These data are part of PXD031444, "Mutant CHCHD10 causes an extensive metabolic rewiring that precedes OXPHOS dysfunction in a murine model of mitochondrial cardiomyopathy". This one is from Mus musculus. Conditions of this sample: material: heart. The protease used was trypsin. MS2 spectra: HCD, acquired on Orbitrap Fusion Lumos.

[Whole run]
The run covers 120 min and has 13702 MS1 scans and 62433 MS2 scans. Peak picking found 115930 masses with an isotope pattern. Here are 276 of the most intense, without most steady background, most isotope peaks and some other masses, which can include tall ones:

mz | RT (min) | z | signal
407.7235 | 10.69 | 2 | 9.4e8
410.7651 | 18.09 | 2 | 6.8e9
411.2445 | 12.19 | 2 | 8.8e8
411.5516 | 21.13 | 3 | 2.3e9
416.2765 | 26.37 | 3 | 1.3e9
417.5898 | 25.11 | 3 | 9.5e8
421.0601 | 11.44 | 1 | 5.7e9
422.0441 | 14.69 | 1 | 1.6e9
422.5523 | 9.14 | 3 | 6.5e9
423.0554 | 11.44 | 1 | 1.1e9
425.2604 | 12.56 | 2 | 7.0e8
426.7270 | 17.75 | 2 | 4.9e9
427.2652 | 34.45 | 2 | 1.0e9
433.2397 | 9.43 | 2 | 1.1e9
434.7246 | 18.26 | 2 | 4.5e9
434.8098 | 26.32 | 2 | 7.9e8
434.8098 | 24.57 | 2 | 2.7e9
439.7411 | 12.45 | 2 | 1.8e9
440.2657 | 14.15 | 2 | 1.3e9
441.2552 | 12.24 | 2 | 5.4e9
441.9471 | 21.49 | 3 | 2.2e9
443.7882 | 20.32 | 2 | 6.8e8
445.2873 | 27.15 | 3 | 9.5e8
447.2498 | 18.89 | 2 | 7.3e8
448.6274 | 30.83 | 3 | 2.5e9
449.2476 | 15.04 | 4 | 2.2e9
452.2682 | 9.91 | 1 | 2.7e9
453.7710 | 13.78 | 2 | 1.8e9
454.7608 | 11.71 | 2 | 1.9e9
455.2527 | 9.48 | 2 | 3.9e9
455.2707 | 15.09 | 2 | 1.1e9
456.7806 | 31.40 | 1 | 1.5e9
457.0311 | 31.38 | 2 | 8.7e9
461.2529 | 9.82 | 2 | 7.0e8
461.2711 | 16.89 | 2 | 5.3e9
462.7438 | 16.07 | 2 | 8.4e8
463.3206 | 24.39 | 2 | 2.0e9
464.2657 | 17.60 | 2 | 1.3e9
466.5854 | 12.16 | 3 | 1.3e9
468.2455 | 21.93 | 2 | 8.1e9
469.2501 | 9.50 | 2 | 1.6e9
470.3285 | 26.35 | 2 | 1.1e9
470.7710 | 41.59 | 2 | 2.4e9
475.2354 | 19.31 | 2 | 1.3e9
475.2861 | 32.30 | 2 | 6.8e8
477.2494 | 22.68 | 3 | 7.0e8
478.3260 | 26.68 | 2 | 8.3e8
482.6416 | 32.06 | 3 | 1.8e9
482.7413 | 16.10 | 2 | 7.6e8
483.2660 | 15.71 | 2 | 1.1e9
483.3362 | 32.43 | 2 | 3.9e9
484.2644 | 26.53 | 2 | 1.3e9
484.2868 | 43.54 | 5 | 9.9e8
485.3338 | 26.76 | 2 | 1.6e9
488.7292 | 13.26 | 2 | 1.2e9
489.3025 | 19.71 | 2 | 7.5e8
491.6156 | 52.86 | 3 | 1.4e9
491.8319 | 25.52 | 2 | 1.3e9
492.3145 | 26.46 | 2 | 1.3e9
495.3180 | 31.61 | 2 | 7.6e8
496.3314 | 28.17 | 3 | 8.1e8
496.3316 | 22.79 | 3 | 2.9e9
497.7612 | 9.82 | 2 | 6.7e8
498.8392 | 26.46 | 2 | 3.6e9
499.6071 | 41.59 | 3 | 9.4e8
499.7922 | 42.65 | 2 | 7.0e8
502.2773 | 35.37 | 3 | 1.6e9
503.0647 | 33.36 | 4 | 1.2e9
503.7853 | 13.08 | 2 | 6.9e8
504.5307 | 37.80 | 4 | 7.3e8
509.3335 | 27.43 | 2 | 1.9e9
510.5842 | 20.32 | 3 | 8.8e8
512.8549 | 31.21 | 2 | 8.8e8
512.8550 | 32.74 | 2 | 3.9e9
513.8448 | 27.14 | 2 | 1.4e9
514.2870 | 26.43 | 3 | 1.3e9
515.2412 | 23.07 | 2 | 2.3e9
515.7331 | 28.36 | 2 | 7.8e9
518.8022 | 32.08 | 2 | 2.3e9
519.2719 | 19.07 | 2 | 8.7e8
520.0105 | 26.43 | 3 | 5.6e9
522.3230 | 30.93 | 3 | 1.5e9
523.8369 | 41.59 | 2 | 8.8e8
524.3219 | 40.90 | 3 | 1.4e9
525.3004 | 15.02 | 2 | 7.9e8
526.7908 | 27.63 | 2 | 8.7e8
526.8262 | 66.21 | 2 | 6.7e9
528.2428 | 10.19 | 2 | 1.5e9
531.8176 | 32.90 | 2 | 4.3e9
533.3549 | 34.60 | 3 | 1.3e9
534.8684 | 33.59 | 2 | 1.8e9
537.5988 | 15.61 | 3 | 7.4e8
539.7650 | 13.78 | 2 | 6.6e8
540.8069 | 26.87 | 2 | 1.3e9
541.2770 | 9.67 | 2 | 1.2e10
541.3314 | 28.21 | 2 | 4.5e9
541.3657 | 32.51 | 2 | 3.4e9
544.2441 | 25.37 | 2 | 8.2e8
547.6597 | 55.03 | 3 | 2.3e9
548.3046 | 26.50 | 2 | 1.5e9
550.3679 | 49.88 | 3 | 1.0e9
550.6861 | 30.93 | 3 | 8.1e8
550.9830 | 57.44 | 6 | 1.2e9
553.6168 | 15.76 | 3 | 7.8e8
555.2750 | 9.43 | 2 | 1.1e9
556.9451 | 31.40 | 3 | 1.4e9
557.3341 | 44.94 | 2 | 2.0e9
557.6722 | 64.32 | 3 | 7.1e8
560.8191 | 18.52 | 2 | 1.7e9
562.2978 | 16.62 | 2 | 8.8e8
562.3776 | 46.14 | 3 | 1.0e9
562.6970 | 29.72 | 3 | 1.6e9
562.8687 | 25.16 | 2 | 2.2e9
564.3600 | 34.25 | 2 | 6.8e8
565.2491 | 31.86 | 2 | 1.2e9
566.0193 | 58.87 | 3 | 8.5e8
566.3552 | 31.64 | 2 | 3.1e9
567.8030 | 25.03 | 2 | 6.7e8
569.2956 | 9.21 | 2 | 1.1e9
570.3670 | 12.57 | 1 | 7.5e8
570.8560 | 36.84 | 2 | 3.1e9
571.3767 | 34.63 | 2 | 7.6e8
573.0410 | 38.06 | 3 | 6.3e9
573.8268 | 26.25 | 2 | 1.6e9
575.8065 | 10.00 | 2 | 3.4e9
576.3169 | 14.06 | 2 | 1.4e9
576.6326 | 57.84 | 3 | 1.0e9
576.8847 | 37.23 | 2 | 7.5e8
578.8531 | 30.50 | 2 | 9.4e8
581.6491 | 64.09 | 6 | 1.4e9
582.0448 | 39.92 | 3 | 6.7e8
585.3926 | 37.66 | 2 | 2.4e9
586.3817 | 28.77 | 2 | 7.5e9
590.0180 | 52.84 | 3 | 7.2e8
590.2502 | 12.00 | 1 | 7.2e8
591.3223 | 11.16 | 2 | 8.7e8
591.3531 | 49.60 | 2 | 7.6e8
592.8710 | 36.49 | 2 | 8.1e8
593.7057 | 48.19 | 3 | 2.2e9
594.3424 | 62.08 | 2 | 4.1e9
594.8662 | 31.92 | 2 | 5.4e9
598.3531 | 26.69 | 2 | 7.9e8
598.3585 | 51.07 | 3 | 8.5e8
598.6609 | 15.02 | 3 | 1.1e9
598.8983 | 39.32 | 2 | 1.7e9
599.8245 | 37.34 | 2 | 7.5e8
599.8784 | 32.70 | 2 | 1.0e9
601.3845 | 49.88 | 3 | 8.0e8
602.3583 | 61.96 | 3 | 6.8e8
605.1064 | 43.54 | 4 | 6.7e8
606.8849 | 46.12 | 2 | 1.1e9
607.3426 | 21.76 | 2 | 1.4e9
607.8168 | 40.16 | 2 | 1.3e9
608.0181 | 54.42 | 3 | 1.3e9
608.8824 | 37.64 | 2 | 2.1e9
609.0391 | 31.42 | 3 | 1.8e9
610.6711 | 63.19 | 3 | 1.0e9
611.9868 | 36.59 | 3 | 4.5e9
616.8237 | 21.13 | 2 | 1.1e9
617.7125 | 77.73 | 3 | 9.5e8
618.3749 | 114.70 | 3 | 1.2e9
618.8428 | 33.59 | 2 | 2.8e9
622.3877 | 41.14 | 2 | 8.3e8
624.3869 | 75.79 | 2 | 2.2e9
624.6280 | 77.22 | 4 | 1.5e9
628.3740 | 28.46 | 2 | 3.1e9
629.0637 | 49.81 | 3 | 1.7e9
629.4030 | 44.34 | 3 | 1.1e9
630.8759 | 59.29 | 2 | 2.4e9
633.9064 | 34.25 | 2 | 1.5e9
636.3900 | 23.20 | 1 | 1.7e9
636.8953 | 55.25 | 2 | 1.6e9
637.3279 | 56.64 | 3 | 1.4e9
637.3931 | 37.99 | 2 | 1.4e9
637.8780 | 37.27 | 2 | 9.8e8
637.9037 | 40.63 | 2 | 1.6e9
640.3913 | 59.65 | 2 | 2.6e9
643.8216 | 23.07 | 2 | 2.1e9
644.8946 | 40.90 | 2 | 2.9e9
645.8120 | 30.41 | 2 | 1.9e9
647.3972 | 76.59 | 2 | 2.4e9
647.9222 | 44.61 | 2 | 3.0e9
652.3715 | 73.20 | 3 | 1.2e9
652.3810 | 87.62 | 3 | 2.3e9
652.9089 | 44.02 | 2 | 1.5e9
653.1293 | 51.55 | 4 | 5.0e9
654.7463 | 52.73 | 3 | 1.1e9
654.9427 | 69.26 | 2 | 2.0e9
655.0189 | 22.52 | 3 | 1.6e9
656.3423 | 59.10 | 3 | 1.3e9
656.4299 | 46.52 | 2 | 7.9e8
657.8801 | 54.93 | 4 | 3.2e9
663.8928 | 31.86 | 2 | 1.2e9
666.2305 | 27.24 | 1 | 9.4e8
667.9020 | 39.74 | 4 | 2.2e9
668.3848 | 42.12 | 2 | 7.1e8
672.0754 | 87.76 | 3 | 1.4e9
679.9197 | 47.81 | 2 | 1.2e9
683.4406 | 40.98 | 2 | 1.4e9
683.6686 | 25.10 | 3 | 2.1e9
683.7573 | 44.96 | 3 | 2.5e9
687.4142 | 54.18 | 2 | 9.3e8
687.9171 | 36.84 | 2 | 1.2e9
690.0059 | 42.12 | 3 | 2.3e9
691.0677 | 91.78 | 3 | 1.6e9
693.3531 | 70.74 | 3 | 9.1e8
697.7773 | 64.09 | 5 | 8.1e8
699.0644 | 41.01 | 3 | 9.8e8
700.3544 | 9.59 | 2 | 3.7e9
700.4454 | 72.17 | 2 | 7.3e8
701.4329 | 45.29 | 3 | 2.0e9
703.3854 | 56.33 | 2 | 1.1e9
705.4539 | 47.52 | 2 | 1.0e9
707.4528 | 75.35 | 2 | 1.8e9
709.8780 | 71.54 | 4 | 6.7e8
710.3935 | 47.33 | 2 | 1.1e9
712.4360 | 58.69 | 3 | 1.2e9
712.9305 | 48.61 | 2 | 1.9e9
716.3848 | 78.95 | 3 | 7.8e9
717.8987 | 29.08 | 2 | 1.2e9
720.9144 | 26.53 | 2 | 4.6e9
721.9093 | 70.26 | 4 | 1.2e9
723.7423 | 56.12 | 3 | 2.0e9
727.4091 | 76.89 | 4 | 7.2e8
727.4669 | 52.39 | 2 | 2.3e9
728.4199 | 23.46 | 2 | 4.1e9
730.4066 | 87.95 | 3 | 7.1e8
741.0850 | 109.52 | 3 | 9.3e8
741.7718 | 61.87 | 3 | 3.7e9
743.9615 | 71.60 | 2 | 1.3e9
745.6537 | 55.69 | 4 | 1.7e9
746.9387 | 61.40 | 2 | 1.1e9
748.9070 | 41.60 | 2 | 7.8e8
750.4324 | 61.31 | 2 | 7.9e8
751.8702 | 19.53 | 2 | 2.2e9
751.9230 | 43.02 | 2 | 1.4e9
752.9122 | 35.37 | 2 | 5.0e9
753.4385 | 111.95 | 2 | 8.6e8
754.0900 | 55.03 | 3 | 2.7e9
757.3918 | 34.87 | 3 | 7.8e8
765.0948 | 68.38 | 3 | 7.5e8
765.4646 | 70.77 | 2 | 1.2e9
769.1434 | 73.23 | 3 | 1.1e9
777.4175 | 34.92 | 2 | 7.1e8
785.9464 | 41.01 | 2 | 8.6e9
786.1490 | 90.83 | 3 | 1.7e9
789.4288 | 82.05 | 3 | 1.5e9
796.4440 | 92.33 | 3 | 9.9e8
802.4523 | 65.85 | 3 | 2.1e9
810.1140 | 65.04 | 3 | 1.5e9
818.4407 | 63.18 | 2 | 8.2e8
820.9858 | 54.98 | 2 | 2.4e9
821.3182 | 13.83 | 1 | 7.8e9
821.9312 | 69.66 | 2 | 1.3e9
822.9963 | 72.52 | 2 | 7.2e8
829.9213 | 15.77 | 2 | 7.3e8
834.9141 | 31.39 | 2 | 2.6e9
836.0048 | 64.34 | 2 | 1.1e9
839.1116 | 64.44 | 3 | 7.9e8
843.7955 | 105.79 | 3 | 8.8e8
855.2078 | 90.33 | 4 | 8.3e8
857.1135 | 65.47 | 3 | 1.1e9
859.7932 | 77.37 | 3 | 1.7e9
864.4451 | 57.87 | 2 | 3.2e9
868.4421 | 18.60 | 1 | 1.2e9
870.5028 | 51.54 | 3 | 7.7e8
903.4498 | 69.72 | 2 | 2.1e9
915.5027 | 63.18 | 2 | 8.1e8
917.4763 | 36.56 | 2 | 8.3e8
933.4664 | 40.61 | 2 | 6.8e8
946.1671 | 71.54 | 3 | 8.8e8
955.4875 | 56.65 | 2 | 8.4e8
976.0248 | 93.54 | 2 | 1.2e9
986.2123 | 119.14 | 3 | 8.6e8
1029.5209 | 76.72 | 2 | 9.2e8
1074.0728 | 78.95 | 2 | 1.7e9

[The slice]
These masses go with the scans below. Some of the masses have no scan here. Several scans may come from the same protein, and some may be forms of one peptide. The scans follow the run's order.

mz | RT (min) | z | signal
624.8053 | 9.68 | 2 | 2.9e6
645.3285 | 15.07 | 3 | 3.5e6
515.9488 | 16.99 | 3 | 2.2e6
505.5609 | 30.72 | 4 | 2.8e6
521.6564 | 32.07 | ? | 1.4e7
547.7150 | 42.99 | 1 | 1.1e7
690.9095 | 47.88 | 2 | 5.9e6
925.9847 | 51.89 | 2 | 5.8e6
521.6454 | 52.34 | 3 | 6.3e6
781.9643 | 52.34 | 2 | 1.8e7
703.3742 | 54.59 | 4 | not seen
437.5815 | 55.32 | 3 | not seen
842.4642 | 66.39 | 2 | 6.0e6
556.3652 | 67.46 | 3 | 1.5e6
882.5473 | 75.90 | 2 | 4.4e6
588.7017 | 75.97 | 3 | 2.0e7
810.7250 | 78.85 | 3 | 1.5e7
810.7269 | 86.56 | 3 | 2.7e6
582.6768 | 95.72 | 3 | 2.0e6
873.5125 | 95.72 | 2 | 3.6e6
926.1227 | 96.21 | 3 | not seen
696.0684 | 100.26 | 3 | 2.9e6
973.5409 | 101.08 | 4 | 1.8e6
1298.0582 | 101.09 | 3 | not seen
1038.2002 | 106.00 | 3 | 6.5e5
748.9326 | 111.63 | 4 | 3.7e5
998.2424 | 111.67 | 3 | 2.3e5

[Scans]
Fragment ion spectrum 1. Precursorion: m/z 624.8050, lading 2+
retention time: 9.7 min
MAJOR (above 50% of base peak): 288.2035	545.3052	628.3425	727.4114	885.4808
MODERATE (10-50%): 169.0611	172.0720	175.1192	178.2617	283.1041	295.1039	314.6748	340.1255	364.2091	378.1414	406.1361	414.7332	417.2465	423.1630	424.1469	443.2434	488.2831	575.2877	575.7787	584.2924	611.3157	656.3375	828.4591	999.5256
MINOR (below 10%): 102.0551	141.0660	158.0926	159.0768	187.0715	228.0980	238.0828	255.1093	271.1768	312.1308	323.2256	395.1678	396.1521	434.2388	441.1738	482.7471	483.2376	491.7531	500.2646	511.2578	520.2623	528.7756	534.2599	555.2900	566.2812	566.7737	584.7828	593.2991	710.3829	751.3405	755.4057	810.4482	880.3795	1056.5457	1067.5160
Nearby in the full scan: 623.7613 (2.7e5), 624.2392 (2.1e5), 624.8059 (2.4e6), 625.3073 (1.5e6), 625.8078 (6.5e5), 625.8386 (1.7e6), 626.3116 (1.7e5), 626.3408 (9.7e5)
Fragment ions: no ion series assigned
Call: no peptide assigned

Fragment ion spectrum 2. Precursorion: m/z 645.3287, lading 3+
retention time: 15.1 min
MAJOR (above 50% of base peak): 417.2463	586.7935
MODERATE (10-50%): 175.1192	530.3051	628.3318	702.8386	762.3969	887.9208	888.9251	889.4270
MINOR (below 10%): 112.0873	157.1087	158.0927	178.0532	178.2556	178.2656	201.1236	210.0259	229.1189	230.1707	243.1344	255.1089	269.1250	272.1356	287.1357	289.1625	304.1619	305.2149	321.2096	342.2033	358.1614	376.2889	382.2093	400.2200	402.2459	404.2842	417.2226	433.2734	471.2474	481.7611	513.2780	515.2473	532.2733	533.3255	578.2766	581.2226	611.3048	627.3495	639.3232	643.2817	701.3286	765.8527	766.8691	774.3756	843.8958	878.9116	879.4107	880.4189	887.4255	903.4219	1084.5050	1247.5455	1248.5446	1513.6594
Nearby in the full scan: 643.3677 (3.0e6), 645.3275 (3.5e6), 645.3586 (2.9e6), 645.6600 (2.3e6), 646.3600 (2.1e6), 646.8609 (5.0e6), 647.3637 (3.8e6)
Fragment ions: 175.12: y_1 +R; 289.16: y_2 +N; 402.25: y_3 +I; 530.31: y_4 +Q; 774.38: y_6 +ED; 586.79: y_10++; 701.33: y_13++ +GGD; 765.85: y_14++ +E; 404.28: b_1 +(+304.21)-V; 533.33: b_2 +E; 762.40: b_5 +GGD; 702.84: b_11++; 766.87: b_12++ +Q; 157.11: y_1-H2O; 158.09: y_1-NH3; 272.14: y_2-NH3; 513.28: y_4-NH3; 578.28: y_10-NH3++; 1513.66: y_14-NH3; 376.29: a_1; 639.32: prec-H2O+++; 112.09: R-NH3 immonium; 305.21: intact tag
Call: (+304.21)-VEGGDAGNREDQINR
ID confidence: 99%
Could also be: nothing close

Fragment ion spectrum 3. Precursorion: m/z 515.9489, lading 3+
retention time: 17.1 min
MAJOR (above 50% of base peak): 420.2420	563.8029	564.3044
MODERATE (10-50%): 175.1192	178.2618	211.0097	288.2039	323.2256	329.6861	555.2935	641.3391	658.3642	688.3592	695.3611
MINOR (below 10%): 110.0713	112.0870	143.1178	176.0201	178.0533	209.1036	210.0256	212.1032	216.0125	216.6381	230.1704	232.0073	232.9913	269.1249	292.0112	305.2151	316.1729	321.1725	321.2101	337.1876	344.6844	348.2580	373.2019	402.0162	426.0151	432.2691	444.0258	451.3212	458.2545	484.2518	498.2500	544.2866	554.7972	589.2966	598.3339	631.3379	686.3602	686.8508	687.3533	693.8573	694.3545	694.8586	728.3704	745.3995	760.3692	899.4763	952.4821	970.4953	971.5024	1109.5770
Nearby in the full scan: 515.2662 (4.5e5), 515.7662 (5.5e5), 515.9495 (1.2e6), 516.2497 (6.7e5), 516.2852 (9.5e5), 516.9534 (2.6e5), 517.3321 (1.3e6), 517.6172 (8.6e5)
Fragment ions: 175.12: y_1 +R; 432.27: y_3 +TR; 216.64: y_3++; 658.36: y_5 +PE; 329.69: y_5++; 745.40: y_6 +S; 373.20: y_6++; 458.25: y_8++ +GL; 563.80: y_10++ +PN; 420.24: b_1 +(+304.21)-D; 631.34: b_3 +PN; 688.36: b_4 +G; 686.36: b_10++; 544.29: y_4-NH3; 641.34: y_5-NH3; 321.17: y_5-NH3++; 728.37: y_6-NH3; 1109.58: y_10-NH3; 554.80: y_10-H2O++; 555.29: y_10-NH3++; 212.10: int PN; 269.12: int PNG; 484.25: int PETR; 112.09: R-NH3 immonium; 305.22: intact tag; 564.30: y_10++ isotope
Call: (+304.21)-DPNGLSPETRR
ID confidence: 99%
Could also be: nothing close

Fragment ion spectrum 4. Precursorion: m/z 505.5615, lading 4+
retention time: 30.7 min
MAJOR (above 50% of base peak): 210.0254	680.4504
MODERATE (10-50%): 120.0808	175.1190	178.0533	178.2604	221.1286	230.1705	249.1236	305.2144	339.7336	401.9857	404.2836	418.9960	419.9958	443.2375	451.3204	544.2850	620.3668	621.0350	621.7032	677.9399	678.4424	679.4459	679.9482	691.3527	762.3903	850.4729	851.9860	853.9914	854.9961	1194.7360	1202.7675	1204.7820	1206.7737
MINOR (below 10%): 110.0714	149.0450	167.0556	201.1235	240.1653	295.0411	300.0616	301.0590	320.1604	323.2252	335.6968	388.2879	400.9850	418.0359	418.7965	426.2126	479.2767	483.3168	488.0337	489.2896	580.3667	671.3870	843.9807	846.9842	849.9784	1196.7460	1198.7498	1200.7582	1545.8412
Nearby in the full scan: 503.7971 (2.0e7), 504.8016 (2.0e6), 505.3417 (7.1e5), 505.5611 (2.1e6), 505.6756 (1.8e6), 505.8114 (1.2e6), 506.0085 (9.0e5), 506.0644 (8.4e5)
Fragment ions: 175.12: y_1 +R; 339.73: y_3++ +K(+304.21)A; 404.28: b_1 +(+304.21)-V; 418.80: b_2++ +K(+304.21); 483.32: b_3++ +E; 671.39: b_6++ +NFD; 120.08: F immonium; 305.21: intact tag
Call: (+304.21)-VK(+304.21)ENFDK(+304.21)AR
ID confidence: 90%
Could also be: nothing close

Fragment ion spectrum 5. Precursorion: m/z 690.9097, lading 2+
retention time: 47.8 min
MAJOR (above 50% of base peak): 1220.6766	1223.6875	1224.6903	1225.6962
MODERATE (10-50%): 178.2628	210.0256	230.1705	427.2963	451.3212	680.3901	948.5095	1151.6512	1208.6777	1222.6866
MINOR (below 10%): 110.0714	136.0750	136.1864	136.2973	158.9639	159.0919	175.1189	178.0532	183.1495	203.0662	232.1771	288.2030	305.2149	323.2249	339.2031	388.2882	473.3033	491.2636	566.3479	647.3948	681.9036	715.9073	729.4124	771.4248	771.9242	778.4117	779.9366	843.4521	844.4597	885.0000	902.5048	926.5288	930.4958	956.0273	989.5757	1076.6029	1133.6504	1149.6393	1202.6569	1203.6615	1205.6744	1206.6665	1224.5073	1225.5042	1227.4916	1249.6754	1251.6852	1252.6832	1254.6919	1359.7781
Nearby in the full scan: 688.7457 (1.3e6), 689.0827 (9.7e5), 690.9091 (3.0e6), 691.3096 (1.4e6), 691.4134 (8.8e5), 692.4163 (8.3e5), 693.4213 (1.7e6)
Fragment ions: no ion series assigned
Call: no confident match

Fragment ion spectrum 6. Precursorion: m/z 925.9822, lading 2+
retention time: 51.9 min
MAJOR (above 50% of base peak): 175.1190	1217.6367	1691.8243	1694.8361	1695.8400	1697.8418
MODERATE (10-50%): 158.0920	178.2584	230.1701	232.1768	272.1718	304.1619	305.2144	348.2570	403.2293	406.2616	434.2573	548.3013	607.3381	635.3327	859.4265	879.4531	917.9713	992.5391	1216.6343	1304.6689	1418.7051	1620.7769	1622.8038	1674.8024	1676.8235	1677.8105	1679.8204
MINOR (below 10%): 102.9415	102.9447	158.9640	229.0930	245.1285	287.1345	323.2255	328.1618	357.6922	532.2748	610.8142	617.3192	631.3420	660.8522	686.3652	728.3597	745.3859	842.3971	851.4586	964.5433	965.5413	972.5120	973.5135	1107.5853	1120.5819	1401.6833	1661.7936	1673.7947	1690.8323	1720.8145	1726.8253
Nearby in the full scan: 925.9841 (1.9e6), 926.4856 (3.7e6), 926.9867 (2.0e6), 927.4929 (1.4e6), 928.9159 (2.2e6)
Fragment ions: 175.12: y_1 +R; 304.16: y_2 +E; 403.23: y_3 +V; 532.27: y_4 +E; 631.34: y_5 +V; 745.39: y_6 +N; 859.43: y_7 +N; 972.51: y_8 +I; 1216.63: y_10 +PF; 434.26: b_1 +(+304.21)-E; 548.30: b_2 +N; 635.33: b_3 +S; 879.45: b_5 +PF; 992.54: b_6 +I; 158.09: y_1-NH3; 287.13: y_2-NH3; 728.36: y_6-NH3; 842.40: y_7-NH3; 617.32: b_3-H2O; 406.26: a_1; 607.34: a_3; 851.46: a_5; 964.54: a_6; 328.16: int NNV; 305.21: intact tag; 965.54: a_6 isotope; 973.51: y_8 isotope
Call: (+304.21)-ENSPFINNVEVER
ID confidence: 99%
Could also be: nothing close

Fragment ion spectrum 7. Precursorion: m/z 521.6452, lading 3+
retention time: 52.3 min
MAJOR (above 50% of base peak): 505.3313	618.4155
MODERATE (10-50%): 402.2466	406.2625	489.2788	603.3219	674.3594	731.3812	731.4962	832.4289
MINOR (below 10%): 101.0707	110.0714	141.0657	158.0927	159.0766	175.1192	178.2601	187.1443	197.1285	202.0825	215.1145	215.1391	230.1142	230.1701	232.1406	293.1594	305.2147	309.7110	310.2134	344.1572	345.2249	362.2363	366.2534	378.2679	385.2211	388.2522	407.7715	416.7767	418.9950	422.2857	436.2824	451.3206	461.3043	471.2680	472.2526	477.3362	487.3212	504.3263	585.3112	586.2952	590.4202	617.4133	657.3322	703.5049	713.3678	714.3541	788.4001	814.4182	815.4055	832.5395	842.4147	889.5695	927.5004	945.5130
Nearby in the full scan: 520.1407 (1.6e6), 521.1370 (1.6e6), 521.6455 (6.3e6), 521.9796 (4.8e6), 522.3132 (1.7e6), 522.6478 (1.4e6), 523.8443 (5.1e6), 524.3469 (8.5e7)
Fragment ions: 175.12: y_1 +R; 232.14: y_2 +G; 345.22: y_3 +L; 402.25: y_4 +G; 489.28: y_5 +S; 603.32: y_6 +N; 674.36: y_7 +A; 731.38: y_8 +G; 832.43: y_9 +T; 945.51: y_10 +I; 406.26: b_1 +(+304.21)-T; 505.33: b_2 +V; 618.42: b_3 +L; 731.50: b_4 +I; 832.54: b_5 +T; 889.57: b_6 +G; 158.09: y_1-NH3; 215.11: y_2-NH3; 385.22: y_4-NH3; 471.27: y_5-H2O; 472.25: y_5-NH3; 585.31: y_6-H2O; 586.30: y_6-NH3; 293.16: y_6-H2O++; 657.33: y_7-NH3; 713.37: y_8-H2O; 714.35: y_8-NH3; 814.42: y_9-H2O; 815.41: y_9-NH3; 927.50: y_10-H2O; 487.32: b_2-H2O; 378.27: a_1; 477.34: a_2; 590.42: a_3; 703.50: a_4; 141.07: int TG-H2O; 159.08: int TG; 187.14: int IT-CO; 197.13: int IT-H2O; 202.08: int NS; 215.14: int IT; 230.11: int TGA; 344.16: int TGAN; 305.21: intact tag
Call: (+304.21)-TVLITGANSGLGR
ID confidence: 99%
Could also be: nothing close

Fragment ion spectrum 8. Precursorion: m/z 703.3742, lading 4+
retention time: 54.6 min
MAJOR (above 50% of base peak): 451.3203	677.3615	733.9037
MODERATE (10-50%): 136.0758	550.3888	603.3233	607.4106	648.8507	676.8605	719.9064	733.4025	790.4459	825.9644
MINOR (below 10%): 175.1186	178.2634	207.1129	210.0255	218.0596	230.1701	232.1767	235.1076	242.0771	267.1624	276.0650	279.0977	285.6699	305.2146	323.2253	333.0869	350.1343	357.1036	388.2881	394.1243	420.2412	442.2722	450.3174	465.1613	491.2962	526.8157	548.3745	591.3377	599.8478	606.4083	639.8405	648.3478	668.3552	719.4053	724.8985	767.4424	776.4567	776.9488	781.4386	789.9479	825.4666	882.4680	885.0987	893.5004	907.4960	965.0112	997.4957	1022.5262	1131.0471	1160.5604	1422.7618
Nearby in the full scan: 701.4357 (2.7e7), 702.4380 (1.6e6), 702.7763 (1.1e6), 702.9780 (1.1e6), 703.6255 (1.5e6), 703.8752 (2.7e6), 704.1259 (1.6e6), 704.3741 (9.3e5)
Fragment ions: 451.32: y_1 +K(+304.21); 550.39: y_2 +V; 607.41: y_3 +G; 767.44: y_4 +C(+57.02); 882.47: y_5 +D; 997.50: y_6 +D; 1160.56: y_7 +Y; 420.24: b_1 +(+304.21)-D; 491.30: b_3++ +K(+304.21)E; 526.82: b_4++ +A; 591.34: b_5++ +E; 648.85: b_6++ +D; 677.36: b_7++ +G; 733.90: b_8++ +I; 790.45: b_9++ +I; 825.96: b_10++ +A; 907.50: b_11++ +Y; 965.01: b_12++ +D; 1022.53: b_13++ +D; 1131.05: b_15++ +C(+57.02)G; 639.84: b_6-H2O++; 668.36: b_7-H2O++; 724.90: b_8-H2O++; 781.44: b_9-H2O++; 207.11: int AY-CO; 218.06: int C(+57.02)G; 235.11: int AY; 276.07: int DC(+57.02); 279.10: int YD; 333.09: int DC(+57.02)G; 350.13: int AYD; 394.12: int YDD; 465.16: int AYDD; 136.08: Y immonium; 305.21: intact tag
Call: (+304.21)-DK(+304.21)EAEDGIIAYDDC(+57.02)GVK(+304.21)
ID confidence: 99%
Could also be: nothing close

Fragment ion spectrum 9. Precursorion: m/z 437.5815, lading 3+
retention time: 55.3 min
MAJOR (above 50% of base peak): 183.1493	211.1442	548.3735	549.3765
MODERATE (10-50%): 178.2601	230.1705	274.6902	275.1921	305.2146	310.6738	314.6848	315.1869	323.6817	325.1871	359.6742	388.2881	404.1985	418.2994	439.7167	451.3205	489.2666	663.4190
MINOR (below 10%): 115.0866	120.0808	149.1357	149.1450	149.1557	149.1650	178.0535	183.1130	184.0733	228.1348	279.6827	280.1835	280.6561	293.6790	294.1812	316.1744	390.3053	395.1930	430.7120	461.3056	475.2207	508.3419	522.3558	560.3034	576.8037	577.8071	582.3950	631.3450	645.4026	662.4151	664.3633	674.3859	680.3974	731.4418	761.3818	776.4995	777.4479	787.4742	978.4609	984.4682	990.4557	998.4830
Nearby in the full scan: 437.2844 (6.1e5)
Fragment ions: 451.32: y_1 +K(+304.21); 508.34: y_2 +G; 680.40: y_4 +DG; 777.45: y_5 +P; 631.35: b_3 +(+304.21)-DNP; 305.21: intact tag
Call: (+304.21)-DNPDGGK(+304.21)
ID confidence: 35%
Could also be: nothing close

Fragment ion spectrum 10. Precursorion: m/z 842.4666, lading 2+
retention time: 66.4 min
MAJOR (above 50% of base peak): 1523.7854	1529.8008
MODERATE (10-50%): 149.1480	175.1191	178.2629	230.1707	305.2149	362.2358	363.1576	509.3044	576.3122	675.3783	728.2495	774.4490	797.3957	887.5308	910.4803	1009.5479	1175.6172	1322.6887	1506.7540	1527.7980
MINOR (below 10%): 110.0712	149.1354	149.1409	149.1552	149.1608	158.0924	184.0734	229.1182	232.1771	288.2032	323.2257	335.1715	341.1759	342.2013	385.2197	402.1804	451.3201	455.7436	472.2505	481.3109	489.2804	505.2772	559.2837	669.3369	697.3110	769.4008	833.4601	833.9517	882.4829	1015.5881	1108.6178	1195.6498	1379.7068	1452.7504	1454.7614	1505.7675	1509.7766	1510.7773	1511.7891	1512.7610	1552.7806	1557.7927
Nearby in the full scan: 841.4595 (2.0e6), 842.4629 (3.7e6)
Fragment ions: 175.12: y_1 +R; 288.20: y_2 +L; 489.28: y_4 +SN; 576.31: y_5 +S; 675.38: y_6 +V; 774.45: y_7 +V; 887.53: y_8 +L; 1015.59: y_9 +Q; 1175.62: y_10 +C(+57.02); 1322.69: y_11 +F; 362.24: b_1 +(+304.21)-G; 509.30: b_2 +F; 669.34: b_3 +C(+57.02); 797.40: b_4 +Q; 910.48: b_5 +L; 1009.55: b_6 +V; 1108.62: b_7 +V; 1195.65: b_8 +S; 158.09: y_1-NH3; 385.22: y_3-NH3; 472.25: y_4-NH3; 559.28: y_5-NH3; 1379.71: b_10-NH3; 481.31: a_2; 769.40: a_4; 882.48: a_5; 833.46: prec-H2O++; 833.95: prec-NH3++; 402.18: int C(+57.02)QL; 305.21: intact tag
Call: (+304.21)-GFC(+57.02)QLVVSSNLR
ID confidence: 99%
Could also be: nothing close

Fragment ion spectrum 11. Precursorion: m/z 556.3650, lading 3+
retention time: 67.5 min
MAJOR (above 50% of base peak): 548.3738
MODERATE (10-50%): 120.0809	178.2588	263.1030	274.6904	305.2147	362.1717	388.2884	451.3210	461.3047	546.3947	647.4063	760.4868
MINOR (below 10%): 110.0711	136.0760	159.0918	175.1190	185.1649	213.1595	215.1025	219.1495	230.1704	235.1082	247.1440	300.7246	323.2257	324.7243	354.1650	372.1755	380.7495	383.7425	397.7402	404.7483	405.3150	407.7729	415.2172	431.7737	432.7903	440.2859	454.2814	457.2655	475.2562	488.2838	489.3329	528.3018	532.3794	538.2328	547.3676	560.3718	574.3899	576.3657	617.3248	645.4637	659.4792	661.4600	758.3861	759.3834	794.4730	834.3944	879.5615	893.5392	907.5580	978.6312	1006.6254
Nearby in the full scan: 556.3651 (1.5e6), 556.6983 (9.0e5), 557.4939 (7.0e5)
Fragment ions: 451.32: y_1 +K(+304.21); 548.37: y_2 +P; 274.69: y_2++; 661.46: y_3 +I; 546.39: b_2 +IK(+304.21); 645.46: b_3 +V; 760.49: b_4 +D; 380.75: b_4++; 907.56: b_5 +F; 454.28: b_5++; 1006.63: b_6 +V; 879.56: a_5; 978.63: a_6; 185.16: int VI-CO; 213.16: int VI; 215.10: int VD; 219.15: int FV-CO; 235.11: int DF-CO; 247.14: int FV; 263.10: int DF; 362.17: int VDF; 475.26: int DFVI; 532.38: int K(+304.21)V; 647.41: int K(+304.21)VD; 794.47: int K(+304.21)VDF; 120.08: F immonium; 305.21: intact tag
Call: IK(+304.21)VDFVIPK(+304.21)
ID confidence: 99%
Could also be: nothing close

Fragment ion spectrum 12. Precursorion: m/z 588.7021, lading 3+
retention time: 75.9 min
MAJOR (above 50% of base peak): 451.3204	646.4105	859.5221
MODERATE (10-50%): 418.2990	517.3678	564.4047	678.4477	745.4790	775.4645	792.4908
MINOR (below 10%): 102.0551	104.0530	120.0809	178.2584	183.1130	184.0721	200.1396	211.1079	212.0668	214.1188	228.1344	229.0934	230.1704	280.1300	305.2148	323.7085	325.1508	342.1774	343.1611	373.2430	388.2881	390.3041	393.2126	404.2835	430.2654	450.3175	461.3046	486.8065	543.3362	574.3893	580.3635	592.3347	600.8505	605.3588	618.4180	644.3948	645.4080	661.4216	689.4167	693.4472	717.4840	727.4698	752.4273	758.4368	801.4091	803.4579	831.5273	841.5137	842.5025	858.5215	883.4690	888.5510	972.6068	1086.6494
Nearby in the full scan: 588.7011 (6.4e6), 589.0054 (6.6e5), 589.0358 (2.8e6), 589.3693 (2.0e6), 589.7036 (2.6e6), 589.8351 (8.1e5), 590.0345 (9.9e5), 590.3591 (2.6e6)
Fragment ions: 451.32: y_1 +K(+304.21); 564.40: y_2 +I; 678.45: y_3 +N; 792.49: y_4 +N; 418.30: b_1 +(+304.21)-L; 517.37: b_2 +V; 646.41: b_3 +E; 745.48: b_4 +V; 859.52: b_5 +N; 972.61: b_6 +L; 1086.65: b_7 +N; 661.42: y_3-NH3; 775.46: y_4-NH3; 888.55: y_5-NH3; 727.47: b_4-H2O; 841.51: b_5-H2O; 842.50: b_5-NH3; 390.30: a_1; 618.42: a_3; 717.48: a_4; 831.53: a_5; 200.14: int NL-CO; 214.12: int VN; 228.13: int NL; 229.09: int NN; 325.15: int EVN-H2O; 342.18: int NLN; 343.16: int EVN; 102.06: E immonium; 305.21: intact tag
Call: (+304.21)-LVEVNLNNIK(+304.21)
ID confidence: 99%
Could also be: nothing close
Probable second peptide in the scan: (+304.21)-VNSFMSTLEK(+304.21), charge 3, m/z 588.67; its peaks: 580.36: y_2; 605.36: b_3; 693.45: y_3; 752.43: b_4; 883.47: b_5

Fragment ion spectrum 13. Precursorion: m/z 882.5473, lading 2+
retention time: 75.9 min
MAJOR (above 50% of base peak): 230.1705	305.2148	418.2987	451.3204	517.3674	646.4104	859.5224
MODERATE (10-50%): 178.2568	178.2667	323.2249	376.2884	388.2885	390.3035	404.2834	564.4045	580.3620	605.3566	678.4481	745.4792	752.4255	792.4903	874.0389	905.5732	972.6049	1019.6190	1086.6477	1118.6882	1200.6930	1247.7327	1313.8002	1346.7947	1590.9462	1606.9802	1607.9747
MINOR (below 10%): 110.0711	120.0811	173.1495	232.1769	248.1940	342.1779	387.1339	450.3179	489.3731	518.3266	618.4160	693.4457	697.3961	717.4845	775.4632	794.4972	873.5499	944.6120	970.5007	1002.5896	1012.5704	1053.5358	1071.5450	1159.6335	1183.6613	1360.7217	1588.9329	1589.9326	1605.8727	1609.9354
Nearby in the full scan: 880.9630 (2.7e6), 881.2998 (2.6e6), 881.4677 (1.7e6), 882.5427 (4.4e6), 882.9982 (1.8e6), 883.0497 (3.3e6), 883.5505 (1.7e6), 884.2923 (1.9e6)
The same neutral mass as scan 12, in a different charge state and at about the same time. Shared peaks include that scan's b_4, b_5, b_6, b_7, y_1, y_2, y_3 and y_4.
Fragment ions: 451.32: y_1 +K(+304.21); 564.40: y_2 +I; 678.45: y_3 +N; 792.49: y_4 +N; 905.57: y_5 +L; 1019.62: y_6 +N; 1118.69: y_7 +V; 1247.73: y_8 +E; 1346.79: y_9 +V; 418.30: b_1 +(+304.21)-L; 517.37: b_2 +V; 646.41: b_3 +E; 745.48: b_4 +V; 859.52: b_5 +N; 972.60: b_6 +L; 1086.65: b_7 +N; 1200.69: b_8 +N; 775.46: y_4-NH3; 1002.59: y_6-NH3; 1183.66: b_8-NH3; 390.30: a_1; 489.37: a_2; 618.42: a_3; 717.48: a_4; 944.61: a_6; 873.55: prec-H2O++; 874.04: prec-NH3++; 342.18: int NLN; 305.21: intact tag
Call: (+304.21)-LVEVNLNNIK(+304.21)
ID confidence: 99%
Could also be: nothing close
Probable second peptide in the scan: (+304.21)-VNSFMSTLEK(+304.21), charge 2, m/z 882.50; its peaks: 518.33: b_2; 580.36: y_2; 605.36: b_3; 693.45: y_3; 752.43: b_4; 794.50: y_4; 970.50: b_6; 1012.57: y_6; 1071.55: b_7; 1159.63: y_7

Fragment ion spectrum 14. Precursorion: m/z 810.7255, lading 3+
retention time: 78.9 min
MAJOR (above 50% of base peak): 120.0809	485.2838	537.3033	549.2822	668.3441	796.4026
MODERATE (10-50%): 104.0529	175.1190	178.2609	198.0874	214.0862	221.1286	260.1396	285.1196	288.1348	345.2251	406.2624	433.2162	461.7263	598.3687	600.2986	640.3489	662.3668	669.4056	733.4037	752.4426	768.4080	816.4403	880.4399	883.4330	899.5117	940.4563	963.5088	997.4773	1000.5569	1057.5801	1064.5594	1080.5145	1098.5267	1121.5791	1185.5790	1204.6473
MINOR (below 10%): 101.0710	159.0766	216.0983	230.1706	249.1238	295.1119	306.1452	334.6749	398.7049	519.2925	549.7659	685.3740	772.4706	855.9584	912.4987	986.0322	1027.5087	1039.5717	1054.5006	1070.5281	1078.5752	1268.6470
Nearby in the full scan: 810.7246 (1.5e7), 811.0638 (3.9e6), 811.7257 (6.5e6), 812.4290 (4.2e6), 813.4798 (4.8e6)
Fragment ions: 175.12: y_1 +R; 345.23: y_3 +GI; 549.28: y_5 +GM(+15.99); 662.37: y_6 +I; 733.40: y_7 +A; 880.44: y_8 +M(+15.99); 1027.51: y_9 +F; 1185.58: y_11 +GT; 406.26: b_1 +(+304.21)-T; 537.30: b_2 +M; 668.34: b_3 +M; 796.40: b_4 +Q; 883.43: b_5 +S; 940.46: b_6 +G; 997.48: b_7 +G; 1098.53: b_8 +T; 485.28: y_5-CH4SO; 598.37: y_6-CH4SO; 669.41: y_7-CH4SO; 816.44: y_8-CH4SO; 963.51: y_9-CH4SO; 1064.56: y_10-CH4SO; 1121.58: y_11-CH4SO; 1268.65: y_12-CH4SO; 519.29: b_2-H2O; 1080.51: b_8-H2O; 640.35: a_3; 768.41: a_4; 1070.53: a_8; 159.08: int GT; 198.09: int QS-H2O; 216.10: int QS; 221.13: int TF-CO; 249.12: int TF; 288.13: int GTF-H2O; 295.11: int FM(+15.99); 306.15: int GTF; 101.07: Q immonium; 104.05: M immonium; 120.08: F immonium
Call: (+304.21)-TMMQSGGTFGTFM(+15.99)AIGM(+15.99)GIR
ID confidence: 99%
Could also be: nothing close

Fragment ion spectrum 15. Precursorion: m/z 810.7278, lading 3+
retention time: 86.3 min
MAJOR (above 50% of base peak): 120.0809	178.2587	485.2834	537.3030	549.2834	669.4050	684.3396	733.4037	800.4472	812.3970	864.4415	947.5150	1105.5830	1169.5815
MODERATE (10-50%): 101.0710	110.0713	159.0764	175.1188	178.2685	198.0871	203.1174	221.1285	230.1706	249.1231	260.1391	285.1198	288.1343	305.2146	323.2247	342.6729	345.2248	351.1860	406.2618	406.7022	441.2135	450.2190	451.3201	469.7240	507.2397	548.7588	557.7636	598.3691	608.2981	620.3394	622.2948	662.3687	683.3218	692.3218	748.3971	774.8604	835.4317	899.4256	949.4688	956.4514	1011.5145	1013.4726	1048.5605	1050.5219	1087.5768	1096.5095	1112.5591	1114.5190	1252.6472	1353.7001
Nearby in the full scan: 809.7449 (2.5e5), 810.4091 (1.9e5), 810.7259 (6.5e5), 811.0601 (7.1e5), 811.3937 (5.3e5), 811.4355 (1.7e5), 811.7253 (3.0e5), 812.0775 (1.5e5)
Same precursor as scan 14, but 7 min later. A modification may sit on another residue here, which would move the fragments between the two sites. The peaks in common include scan 14's b_1, b_2, y_1, y_3, y_5, y_6 and y_7.
Fragment ions: 175.12: y_1 +R; 345.22: y_3 +GI; 549.28: y_5 +GM(+15.99); 662.37: y_6 +I; 733.40: y_7 +A; 864.44: y_8 +M; 1011.51: y_9 +F; 1112.56: y_10 +T; 1169.58: y_11 +G; 406.26: b_1 +(+304.21)-T; 537.30: b_2 +M; 684.34: b_3 +M(+15.99); 812.40: b_4 +Q; 899.43: b_5 +S; 956.45: b_6 +G; 1013.47: b_7 +G; 1114.52: b_8 +T; 485.28: y_5-CH4SO; 598.37: y_6-CH4SO; 669.41: y_7-CH4SO; 800.45: y_8-CH4SO; 947.52: y_9-CH4SO; 1048.56: y_10-CH4SO; 1105.58: y_11-CH4SO; 1252.65: y_12-CH4SO; 1353.70: y_13-CH4SO; 620.34: b_3-CH4SO; 748.40: b_4-CH4SO; 835.43: b_5-CH4SO; 949.47: b_7-CH4SO; 1050.52: b_8-CH4SO; 1096.51: b_8-H2O; 159.08: int GT; 221.13: int TF-CO; 249.12: int TF; 101.07: Q immonium; 120.08: F immonium; 305.21: intact tag
Call: (+304.21)-TMM(+15.99)QSGGTFGTFMAIGM(+15.99)GIR
ID confidence: 98%
Could also be: nothing close

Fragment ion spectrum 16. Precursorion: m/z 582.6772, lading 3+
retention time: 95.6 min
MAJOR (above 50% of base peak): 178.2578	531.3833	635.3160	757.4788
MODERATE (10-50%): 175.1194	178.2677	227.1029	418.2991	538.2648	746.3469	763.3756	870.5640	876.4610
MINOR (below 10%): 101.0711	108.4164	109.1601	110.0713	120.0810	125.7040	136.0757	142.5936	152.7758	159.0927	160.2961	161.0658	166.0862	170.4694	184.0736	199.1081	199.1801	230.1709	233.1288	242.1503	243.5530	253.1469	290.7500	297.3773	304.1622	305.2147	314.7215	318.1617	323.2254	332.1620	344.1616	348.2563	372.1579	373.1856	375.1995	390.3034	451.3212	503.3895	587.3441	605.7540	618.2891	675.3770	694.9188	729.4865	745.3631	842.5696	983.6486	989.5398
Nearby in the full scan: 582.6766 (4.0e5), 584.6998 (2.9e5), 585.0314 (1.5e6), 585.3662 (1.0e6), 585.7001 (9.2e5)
Fragment ions: 175.12: y_1 +R; 304.16: y_2 +E; 375.20: y_3 +A; 538.26: y_4 +Y; 635.32: y_5 +P; 318.16: y_5++; 763.38: y_6 +Q; 876.46: y_7 +L; 989.54: y_8 +L; 418.30: b_1 +(+304.21)-L; 531.38: b_2 +L; 757.48: b_4 +PE; 870.56: b_5 +L; 983.65: b_6 +L; 618.29: y_5-NH3; 745.36: y_6-H2O; 746.35: y_6-NH3; 373.19: y_6-H2O++; 390.30: a_1; 503.39: a_2; 729.49: a_4; 842.57: a_5; 199.11: int PE-CO; 227.10: int PE; 242.15: int LQ; 332.16: int PYA; 101.07: Q immonium; 136.08: Y immonium; 305.21: intact tag
Call: (+304.21)-LLPELLQPYAER
ID confidence: 99%
Could also be: nothing close

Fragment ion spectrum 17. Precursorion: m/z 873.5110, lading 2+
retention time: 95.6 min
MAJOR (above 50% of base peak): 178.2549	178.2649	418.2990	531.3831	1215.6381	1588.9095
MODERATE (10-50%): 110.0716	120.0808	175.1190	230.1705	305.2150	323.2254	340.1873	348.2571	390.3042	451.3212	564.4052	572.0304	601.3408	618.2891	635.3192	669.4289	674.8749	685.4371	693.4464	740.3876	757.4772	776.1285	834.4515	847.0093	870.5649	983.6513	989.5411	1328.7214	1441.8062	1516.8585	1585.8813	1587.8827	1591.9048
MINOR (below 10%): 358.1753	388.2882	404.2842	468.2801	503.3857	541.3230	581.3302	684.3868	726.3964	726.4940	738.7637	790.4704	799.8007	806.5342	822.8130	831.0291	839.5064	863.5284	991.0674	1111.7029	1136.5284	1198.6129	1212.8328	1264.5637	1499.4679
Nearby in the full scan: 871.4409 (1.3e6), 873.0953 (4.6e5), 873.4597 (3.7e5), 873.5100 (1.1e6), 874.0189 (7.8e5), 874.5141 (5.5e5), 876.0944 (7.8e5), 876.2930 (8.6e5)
Same neutral mass as scan 16, in a different charge state and at about the same time. Recurring here: scan 16's b_1, b_2, b_4, b_5, b_6, y_1, y_5 and y_8.
Fragment ions: 175.12: y_1 +R; 635.32: y_5; 989.54: y_8 +LLQ; 1215.64: y_10 +PE; 1328.72: y_11 +L; 418.30: b_1 +(+304.21)-L; 531.38: b_2 +L; 757.48: b_4 +PE; 870.56: b_5 +L; 983.65: b_6 +L; 1111.70: b_7 +Q; 358.18: y_3-NH3; 618.29: y_5-NH3; 1198.61: y_10-NH3; 390.30: a_1; 503.39: a_2; 340.19: int LPE; 581.33: int PELLQ; 305.22: intact tag
Call: (+304.21)-LLPELLQPYAER
ID confidence: 99%
Could also be: nothing close

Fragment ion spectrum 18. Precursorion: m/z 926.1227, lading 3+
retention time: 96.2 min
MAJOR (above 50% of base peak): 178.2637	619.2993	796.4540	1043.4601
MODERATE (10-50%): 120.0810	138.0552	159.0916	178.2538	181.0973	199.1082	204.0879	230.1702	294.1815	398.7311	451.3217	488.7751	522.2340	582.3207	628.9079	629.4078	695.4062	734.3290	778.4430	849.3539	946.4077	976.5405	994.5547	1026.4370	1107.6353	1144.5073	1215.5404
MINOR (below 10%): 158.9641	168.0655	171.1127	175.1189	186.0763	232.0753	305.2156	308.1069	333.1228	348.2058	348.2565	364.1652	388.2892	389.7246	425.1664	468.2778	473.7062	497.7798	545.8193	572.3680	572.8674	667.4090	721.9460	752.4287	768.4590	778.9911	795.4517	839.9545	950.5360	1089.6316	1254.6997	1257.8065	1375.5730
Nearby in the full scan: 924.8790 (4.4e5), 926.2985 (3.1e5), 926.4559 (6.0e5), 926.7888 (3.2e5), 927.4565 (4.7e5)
Fragment ions: 175.12: y_1 +R; 619.30: y_5; 734.33: y_6 +D; 849.35: y_7 +D; 946.41: y_8 +P; 473.71: y_8++; 1043.46: y_9 +P; 522.23: y_9++; 1144.51: y_10 +T; 1215.54: y_11 +A; 1375.57: y_12 +C(+57.02); 468.28: b_1 +(+304.21)-Y; 582.32: b_2 +N; 695.41: b_3 +L; 796.45: b_4 +T; 994.55: b_6 +PT; 1107.64: b_7 +I; 1254.70: b_8 +F; 1026.44: y_9-NH3; 778.44: b_4-H2O; 976.54: b_6-H2O; 1089.63: b_7-H2O; 667.41: a_3; 768.46: a_4; 171.11: int TP-CO; 181.10: int TP-H2O; 199.11: int TP; 232.08: int C(+57.02)A; 308.11: int FC(+57.02); 333.12: int C(+57.02)AT; 425.17: int PPDD; 120.08: F immonium; 305.22: intact tag
Call: (+304.21)-YNLTPTIFFC(+57.02)ATPPDDGNLC(+57.02)R
ID confidence: 99%
Could also be: nothing close

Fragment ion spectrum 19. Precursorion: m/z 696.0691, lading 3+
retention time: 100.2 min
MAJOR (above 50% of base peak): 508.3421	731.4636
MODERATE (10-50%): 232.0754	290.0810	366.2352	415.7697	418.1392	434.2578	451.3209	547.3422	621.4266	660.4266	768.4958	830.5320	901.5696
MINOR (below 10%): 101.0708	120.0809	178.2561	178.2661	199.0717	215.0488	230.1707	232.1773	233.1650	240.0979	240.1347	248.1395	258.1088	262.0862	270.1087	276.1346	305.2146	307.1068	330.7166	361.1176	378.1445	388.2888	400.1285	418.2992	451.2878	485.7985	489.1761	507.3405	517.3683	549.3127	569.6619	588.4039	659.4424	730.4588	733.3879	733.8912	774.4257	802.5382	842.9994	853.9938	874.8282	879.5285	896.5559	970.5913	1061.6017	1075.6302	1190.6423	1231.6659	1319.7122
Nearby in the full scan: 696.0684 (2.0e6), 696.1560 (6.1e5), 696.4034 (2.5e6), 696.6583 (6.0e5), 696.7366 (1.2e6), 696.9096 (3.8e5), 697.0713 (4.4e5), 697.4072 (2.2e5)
Fragment ions: 451.32: y_1 +K(+304.21); 508.34: y_2 +G; 621.43: y_3 +L; 768.50: y_4 +F; 896.56: y_5 +Q; 434.26: b_1 +(+304.21)-E; 547.34: b_2 +L; 660.43: b_3 +L; 731.46: b_4 +A; 830.53: b_5 +V; 901.57: b_6 +A; 1061.60: b_7 +C(+57.02); 1190.64: b_8 +E; 879.53: y_5-NH3; 802.54: a_5; 232.08: int AC(+57.02); 240.10: int EQ-H2O; 248.14: int QF-CO; 258.11: int EQ; 262.09: int C(+57.02)E-CO; 276.13: int QF; 290.08: int C(+57.02)E; 361.12: int AC(+57.02)E; 400.13: int C(+57.02)EQ-H2O; 418.14: int C(+57.02)EQ; 489.18: int AC(+57.02)EQ; 101.07: Q immonium; 120.08: F immonium; 305.21: intact tag
Call: (+304.21)-ELLAVAC(+57.02)EQFLGK(+304.21)
ID confidence: 99%
Could also be: nothing close

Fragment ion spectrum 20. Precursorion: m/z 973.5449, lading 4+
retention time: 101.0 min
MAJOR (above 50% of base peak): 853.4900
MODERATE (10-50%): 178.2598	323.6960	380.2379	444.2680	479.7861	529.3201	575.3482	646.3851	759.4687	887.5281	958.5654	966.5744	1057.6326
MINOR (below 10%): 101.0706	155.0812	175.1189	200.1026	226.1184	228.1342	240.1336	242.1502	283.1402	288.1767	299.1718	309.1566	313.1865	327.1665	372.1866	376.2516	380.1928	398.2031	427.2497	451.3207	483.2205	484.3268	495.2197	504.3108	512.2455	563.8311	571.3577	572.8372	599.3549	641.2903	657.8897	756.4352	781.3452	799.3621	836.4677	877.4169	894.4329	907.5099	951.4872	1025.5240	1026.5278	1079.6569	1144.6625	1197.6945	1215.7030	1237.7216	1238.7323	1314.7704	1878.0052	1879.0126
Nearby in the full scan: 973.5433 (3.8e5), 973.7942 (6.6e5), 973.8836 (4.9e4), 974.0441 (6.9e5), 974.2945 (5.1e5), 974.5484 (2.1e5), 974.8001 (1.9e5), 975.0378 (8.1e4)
Fragment ions: 175.12: y_1 +R; 484.33: y_4 +PVL; 571.36: y_5 +S; 756.44: y_7 +GQ; 853.49: y_8 +P; 427.25: y_8++; 966.57: y_9 +L; 1079.66: y_10 +L; 1237.72: y_12 +GT; 1878.01: y_19; 376.25: b_1 +(+304.21)-A; 504.31: b_2 +Q; 575.35: b_3 +A; 646.39: b_4 +A; 759.47: b_5 +L; 887.53: b_6 +Q; 958.57: b_7 +A; 1057.63: b_8 +V; 1144.66: b_9 +S; 1215.70: b_10 +A; 1314.77: b_11 +V; 836.47: y_8-NH3; 1197.69: b_10-H2O; 155.08: int PG; 200.10: int QA; 226.12: int PGA; 228.13: int VQ; 242.15: int LQ; 283.14: int PGQ; 299.17: int QAV; 313.19: int ALQ; 327.17: int PGAT; 372.19: int VQSG; 398.20: int PGATA; 512.25: int PGATAN; 101.07: Q immonium; 1238.73: y_12 isotope; 1879.01: y_19 isotope
Call: (+304.21)-AQAALQAVSAVQSGNLSLPGATANEGTLLPGQSPVLR
ID confidence: 90%
Could also be: nothing close

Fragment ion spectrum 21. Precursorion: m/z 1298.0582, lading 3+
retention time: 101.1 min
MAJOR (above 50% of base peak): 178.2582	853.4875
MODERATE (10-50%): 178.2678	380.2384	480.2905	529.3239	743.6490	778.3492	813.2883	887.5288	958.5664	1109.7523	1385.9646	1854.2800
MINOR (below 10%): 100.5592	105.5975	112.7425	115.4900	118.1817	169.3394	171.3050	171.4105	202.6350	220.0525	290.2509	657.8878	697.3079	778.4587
Fragment ions: 853.49: y_8; 887.53: b_6; 958.57: b_7 +A
Call: (+304.21)-AQAALQAVSAVQSGNLSLPGATANEGTLLPGQSPVLR picked at isotope +1
ID confidence: 55%
Could also be: nothing close

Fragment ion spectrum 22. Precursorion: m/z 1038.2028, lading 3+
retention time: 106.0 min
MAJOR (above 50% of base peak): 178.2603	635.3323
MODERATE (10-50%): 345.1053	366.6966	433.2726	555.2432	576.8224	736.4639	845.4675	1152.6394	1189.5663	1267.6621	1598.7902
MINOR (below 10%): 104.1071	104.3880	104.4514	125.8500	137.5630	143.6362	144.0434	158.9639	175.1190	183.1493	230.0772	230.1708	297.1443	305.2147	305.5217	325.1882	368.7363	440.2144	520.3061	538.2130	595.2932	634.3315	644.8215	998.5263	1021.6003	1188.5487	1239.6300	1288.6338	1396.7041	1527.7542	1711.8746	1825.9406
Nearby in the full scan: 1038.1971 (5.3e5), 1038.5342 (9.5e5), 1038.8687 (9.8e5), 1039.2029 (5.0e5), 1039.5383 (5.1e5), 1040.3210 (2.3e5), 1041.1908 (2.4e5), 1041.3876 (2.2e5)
Fragment ions: 175.12: y_1 +R; 736.46: y_3 +K(+304.21)E; 368.74: y_3++; 1021.60: y_6 +GLD; 1152.64: y_7 +M; 576.82: y_7++; 1267.66: y_8 +D; 634.33: y_8++; 1396.70: y_9 +E; 1527.75: y_10 +M; 1598.79: y_11 +A; 1711.87: y_12 +L; 1239.63: y_19++; 433.27: b_1 +(+304.21)-Q; 520.31: b_2 +S; 635.33: b_3 +D; 845.47: b_5 +PL; 1189.57: b_8 +NDD; 1288.63: b_9 +V; 230.08: int ND; 325.19: int PLN; 345.11: int NDD; 440.21: int DPLN; 555.24: int PLNDD; 305.21: intact tag
Call: (+304.21)-QSDPLNDDVLLAMEDMGLDK(+304.21)ER
ID confidence: 99%
Could also be: nothing close

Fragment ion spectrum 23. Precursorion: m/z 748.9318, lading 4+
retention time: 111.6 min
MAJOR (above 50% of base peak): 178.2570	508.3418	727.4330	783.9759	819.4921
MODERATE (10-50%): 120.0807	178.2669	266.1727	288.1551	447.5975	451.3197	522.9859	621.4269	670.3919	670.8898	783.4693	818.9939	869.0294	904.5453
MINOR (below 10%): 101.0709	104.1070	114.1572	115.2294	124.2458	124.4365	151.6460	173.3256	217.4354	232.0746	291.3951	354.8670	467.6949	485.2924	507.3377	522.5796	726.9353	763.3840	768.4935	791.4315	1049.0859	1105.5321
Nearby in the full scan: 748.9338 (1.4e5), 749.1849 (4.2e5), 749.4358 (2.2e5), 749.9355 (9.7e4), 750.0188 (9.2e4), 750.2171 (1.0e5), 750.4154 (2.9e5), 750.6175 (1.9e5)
Relative to scan 19, the neutral mass is about 906.51 Da heavier. Recurring here: that scan's y_1, y_2, y_3 and y_4.
Fragment ions: 451.32: y_1 +K(+304.21); 508.34: y_2 +G; 621.43: y_3 +L; 768.49: y_4 +F; 670.89: b_6++; 727.43: b_7++ +L; 783.98: b_8++ +L; 819.49: b_9++ +A; 869.03: b_10++ +V; 904.55: b_11++ +A; 1049.09: b_13++ +C(+57.02)E; 232.07: int AC(+57.02); 101.07: Q immonium; 120.08: F immonium
Call: (+304.21)-IMTEK(+304.21)ELLAVAC(+57.02)EQFLGK(+304.21)
ID confidence: 99%
Could also be: nothing close

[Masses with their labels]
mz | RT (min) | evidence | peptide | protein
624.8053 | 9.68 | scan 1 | unknown | -
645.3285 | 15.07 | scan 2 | (+304.21)-VEGGDAGNREDQINR | Rpl7
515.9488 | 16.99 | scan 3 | (+304.21)-DPNGLSPETRR | Rbp4
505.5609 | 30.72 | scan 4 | (+304.21)-VK(+304.21)ENFDK(+304.21)AR | Rbp4
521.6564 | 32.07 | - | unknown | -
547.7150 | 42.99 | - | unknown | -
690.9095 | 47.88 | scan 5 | unknown | -
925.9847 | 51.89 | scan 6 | (+304.21)-ENSPFINNVEVER | Slc12a7
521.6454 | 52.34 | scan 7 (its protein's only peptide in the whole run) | (+304.21)-TVLITGANSGLGR | Rdh14 (rests on one peptide)
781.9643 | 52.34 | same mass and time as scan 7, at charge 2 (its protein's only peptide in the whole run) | (+304.21)-TVLITGANSGLGR | Rdh14 (rests on one peptide)
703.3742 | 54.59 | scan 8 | (+304.21)-DK(+304.21)EAEDGIIAYDDC(+57.02)GVK(+304.21) | Csde1
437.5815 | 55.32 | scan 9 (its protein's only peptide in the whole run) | (+304.21)-DNPDGGK(+304.21) (only a guess) | Pcdhgb7, if the peptide is right (rests on one peptide)
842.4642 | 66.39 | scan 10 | (+304.21)-GFC(+57.02)QLVVSSNLR | Slc12a7
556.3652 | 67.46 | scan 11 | IK(+304.21)VDFVIPK(+304.21) | Csde1
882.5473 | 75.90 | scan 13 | (+304.21)-LVEVNLNNIK(+304.21) | Tmod3
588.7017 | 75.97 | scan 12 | (+304.21)-LVEVNLNNIK(+304.21) | Tmod3
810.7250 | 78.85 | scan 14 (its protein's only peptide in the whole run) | (+304.21)-TMMQSGGTFGTFM(+15.99)AIGM(+15.99)GIR | Romo1 (rests on one peptide)
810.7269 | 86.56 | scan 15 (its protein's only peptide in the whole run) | (+304.21)-TMM(+15.99)QSGGTFGTFMAIGM(+15.99)GIR | Romo1 (rests on one peptide)
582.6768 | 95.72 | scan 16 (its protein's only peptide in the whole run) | (+304.21)-LLPELLQPYAER | Coasy (rests on one peptide)
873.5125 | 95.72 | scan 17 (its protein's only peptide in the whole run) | (+304.21)-LLPELLQPYAER | Coasy (rests on one peptide)
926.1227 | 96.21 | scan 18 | (+304.21)-YNLTPTIFFC(+57.02)ATPPDDGNLC(+57.02)R | Sord
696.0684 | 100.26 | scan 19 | (+304.21)-ELLAVAC(+57.02)EQFLGK(+304.21) | Flot2
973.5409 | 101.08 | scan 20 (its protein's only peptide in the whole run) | (+304.21)-AQAALQAVSAVQSGNLSLPGATANEGTLLPGQSPVLR | Ptbp3 (rests on one peptide)
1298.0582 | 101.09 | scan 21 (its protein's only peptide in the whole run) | (+304.21)-AQAALQAVSAVQSGNLSLPGATANEGTLLPGQSPVLR picked at isotope +1 (uncertain) | Ptbp3, if the peptide is right (rests on one peptide)
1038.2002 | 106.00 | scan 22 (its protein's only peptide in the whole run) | (+304.21)-QSDPLNDDVLLAMEDMGLDK(+304.21)ER | Sik3 (rests on one peptide)
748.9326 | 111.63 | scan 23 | (+304.21)-IMTEK(+304.21)ELLAVAC(+57.02)EQFLGK(+304.21) | Flot2
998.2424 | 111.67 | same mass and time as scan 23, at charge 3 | (+304.21)-IMTEK(+304.21)ELLAVAC(+57.02)EQFLGK(+304.21) | Flot2

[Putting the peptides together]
- Scans 3 and 4: 2 peptides of Retinol-binding protein 4 (Rbp4, Q00724). These scans cover residues 29-37 and 158-168 of its 201 residues.
- Scans 6 and 10: 2 peptides of Solute carrier family 12 member 7 (Slc12a7, Q9WVL3). These scans cover residues 48-60 and 760-771 of its 1083 residues.
- Scans 8 and 11: 2 peptides of Cold shock domain-containing protein E1 (Csde1, Q91W50). These scans cover residues 287-295 and 451-467 of its 798 residues.
- Scans 19 and 23: 2 peptides of Flotillin-2 (Flot2, Q60634). These scans cover residues 77-94 of its 428 residues.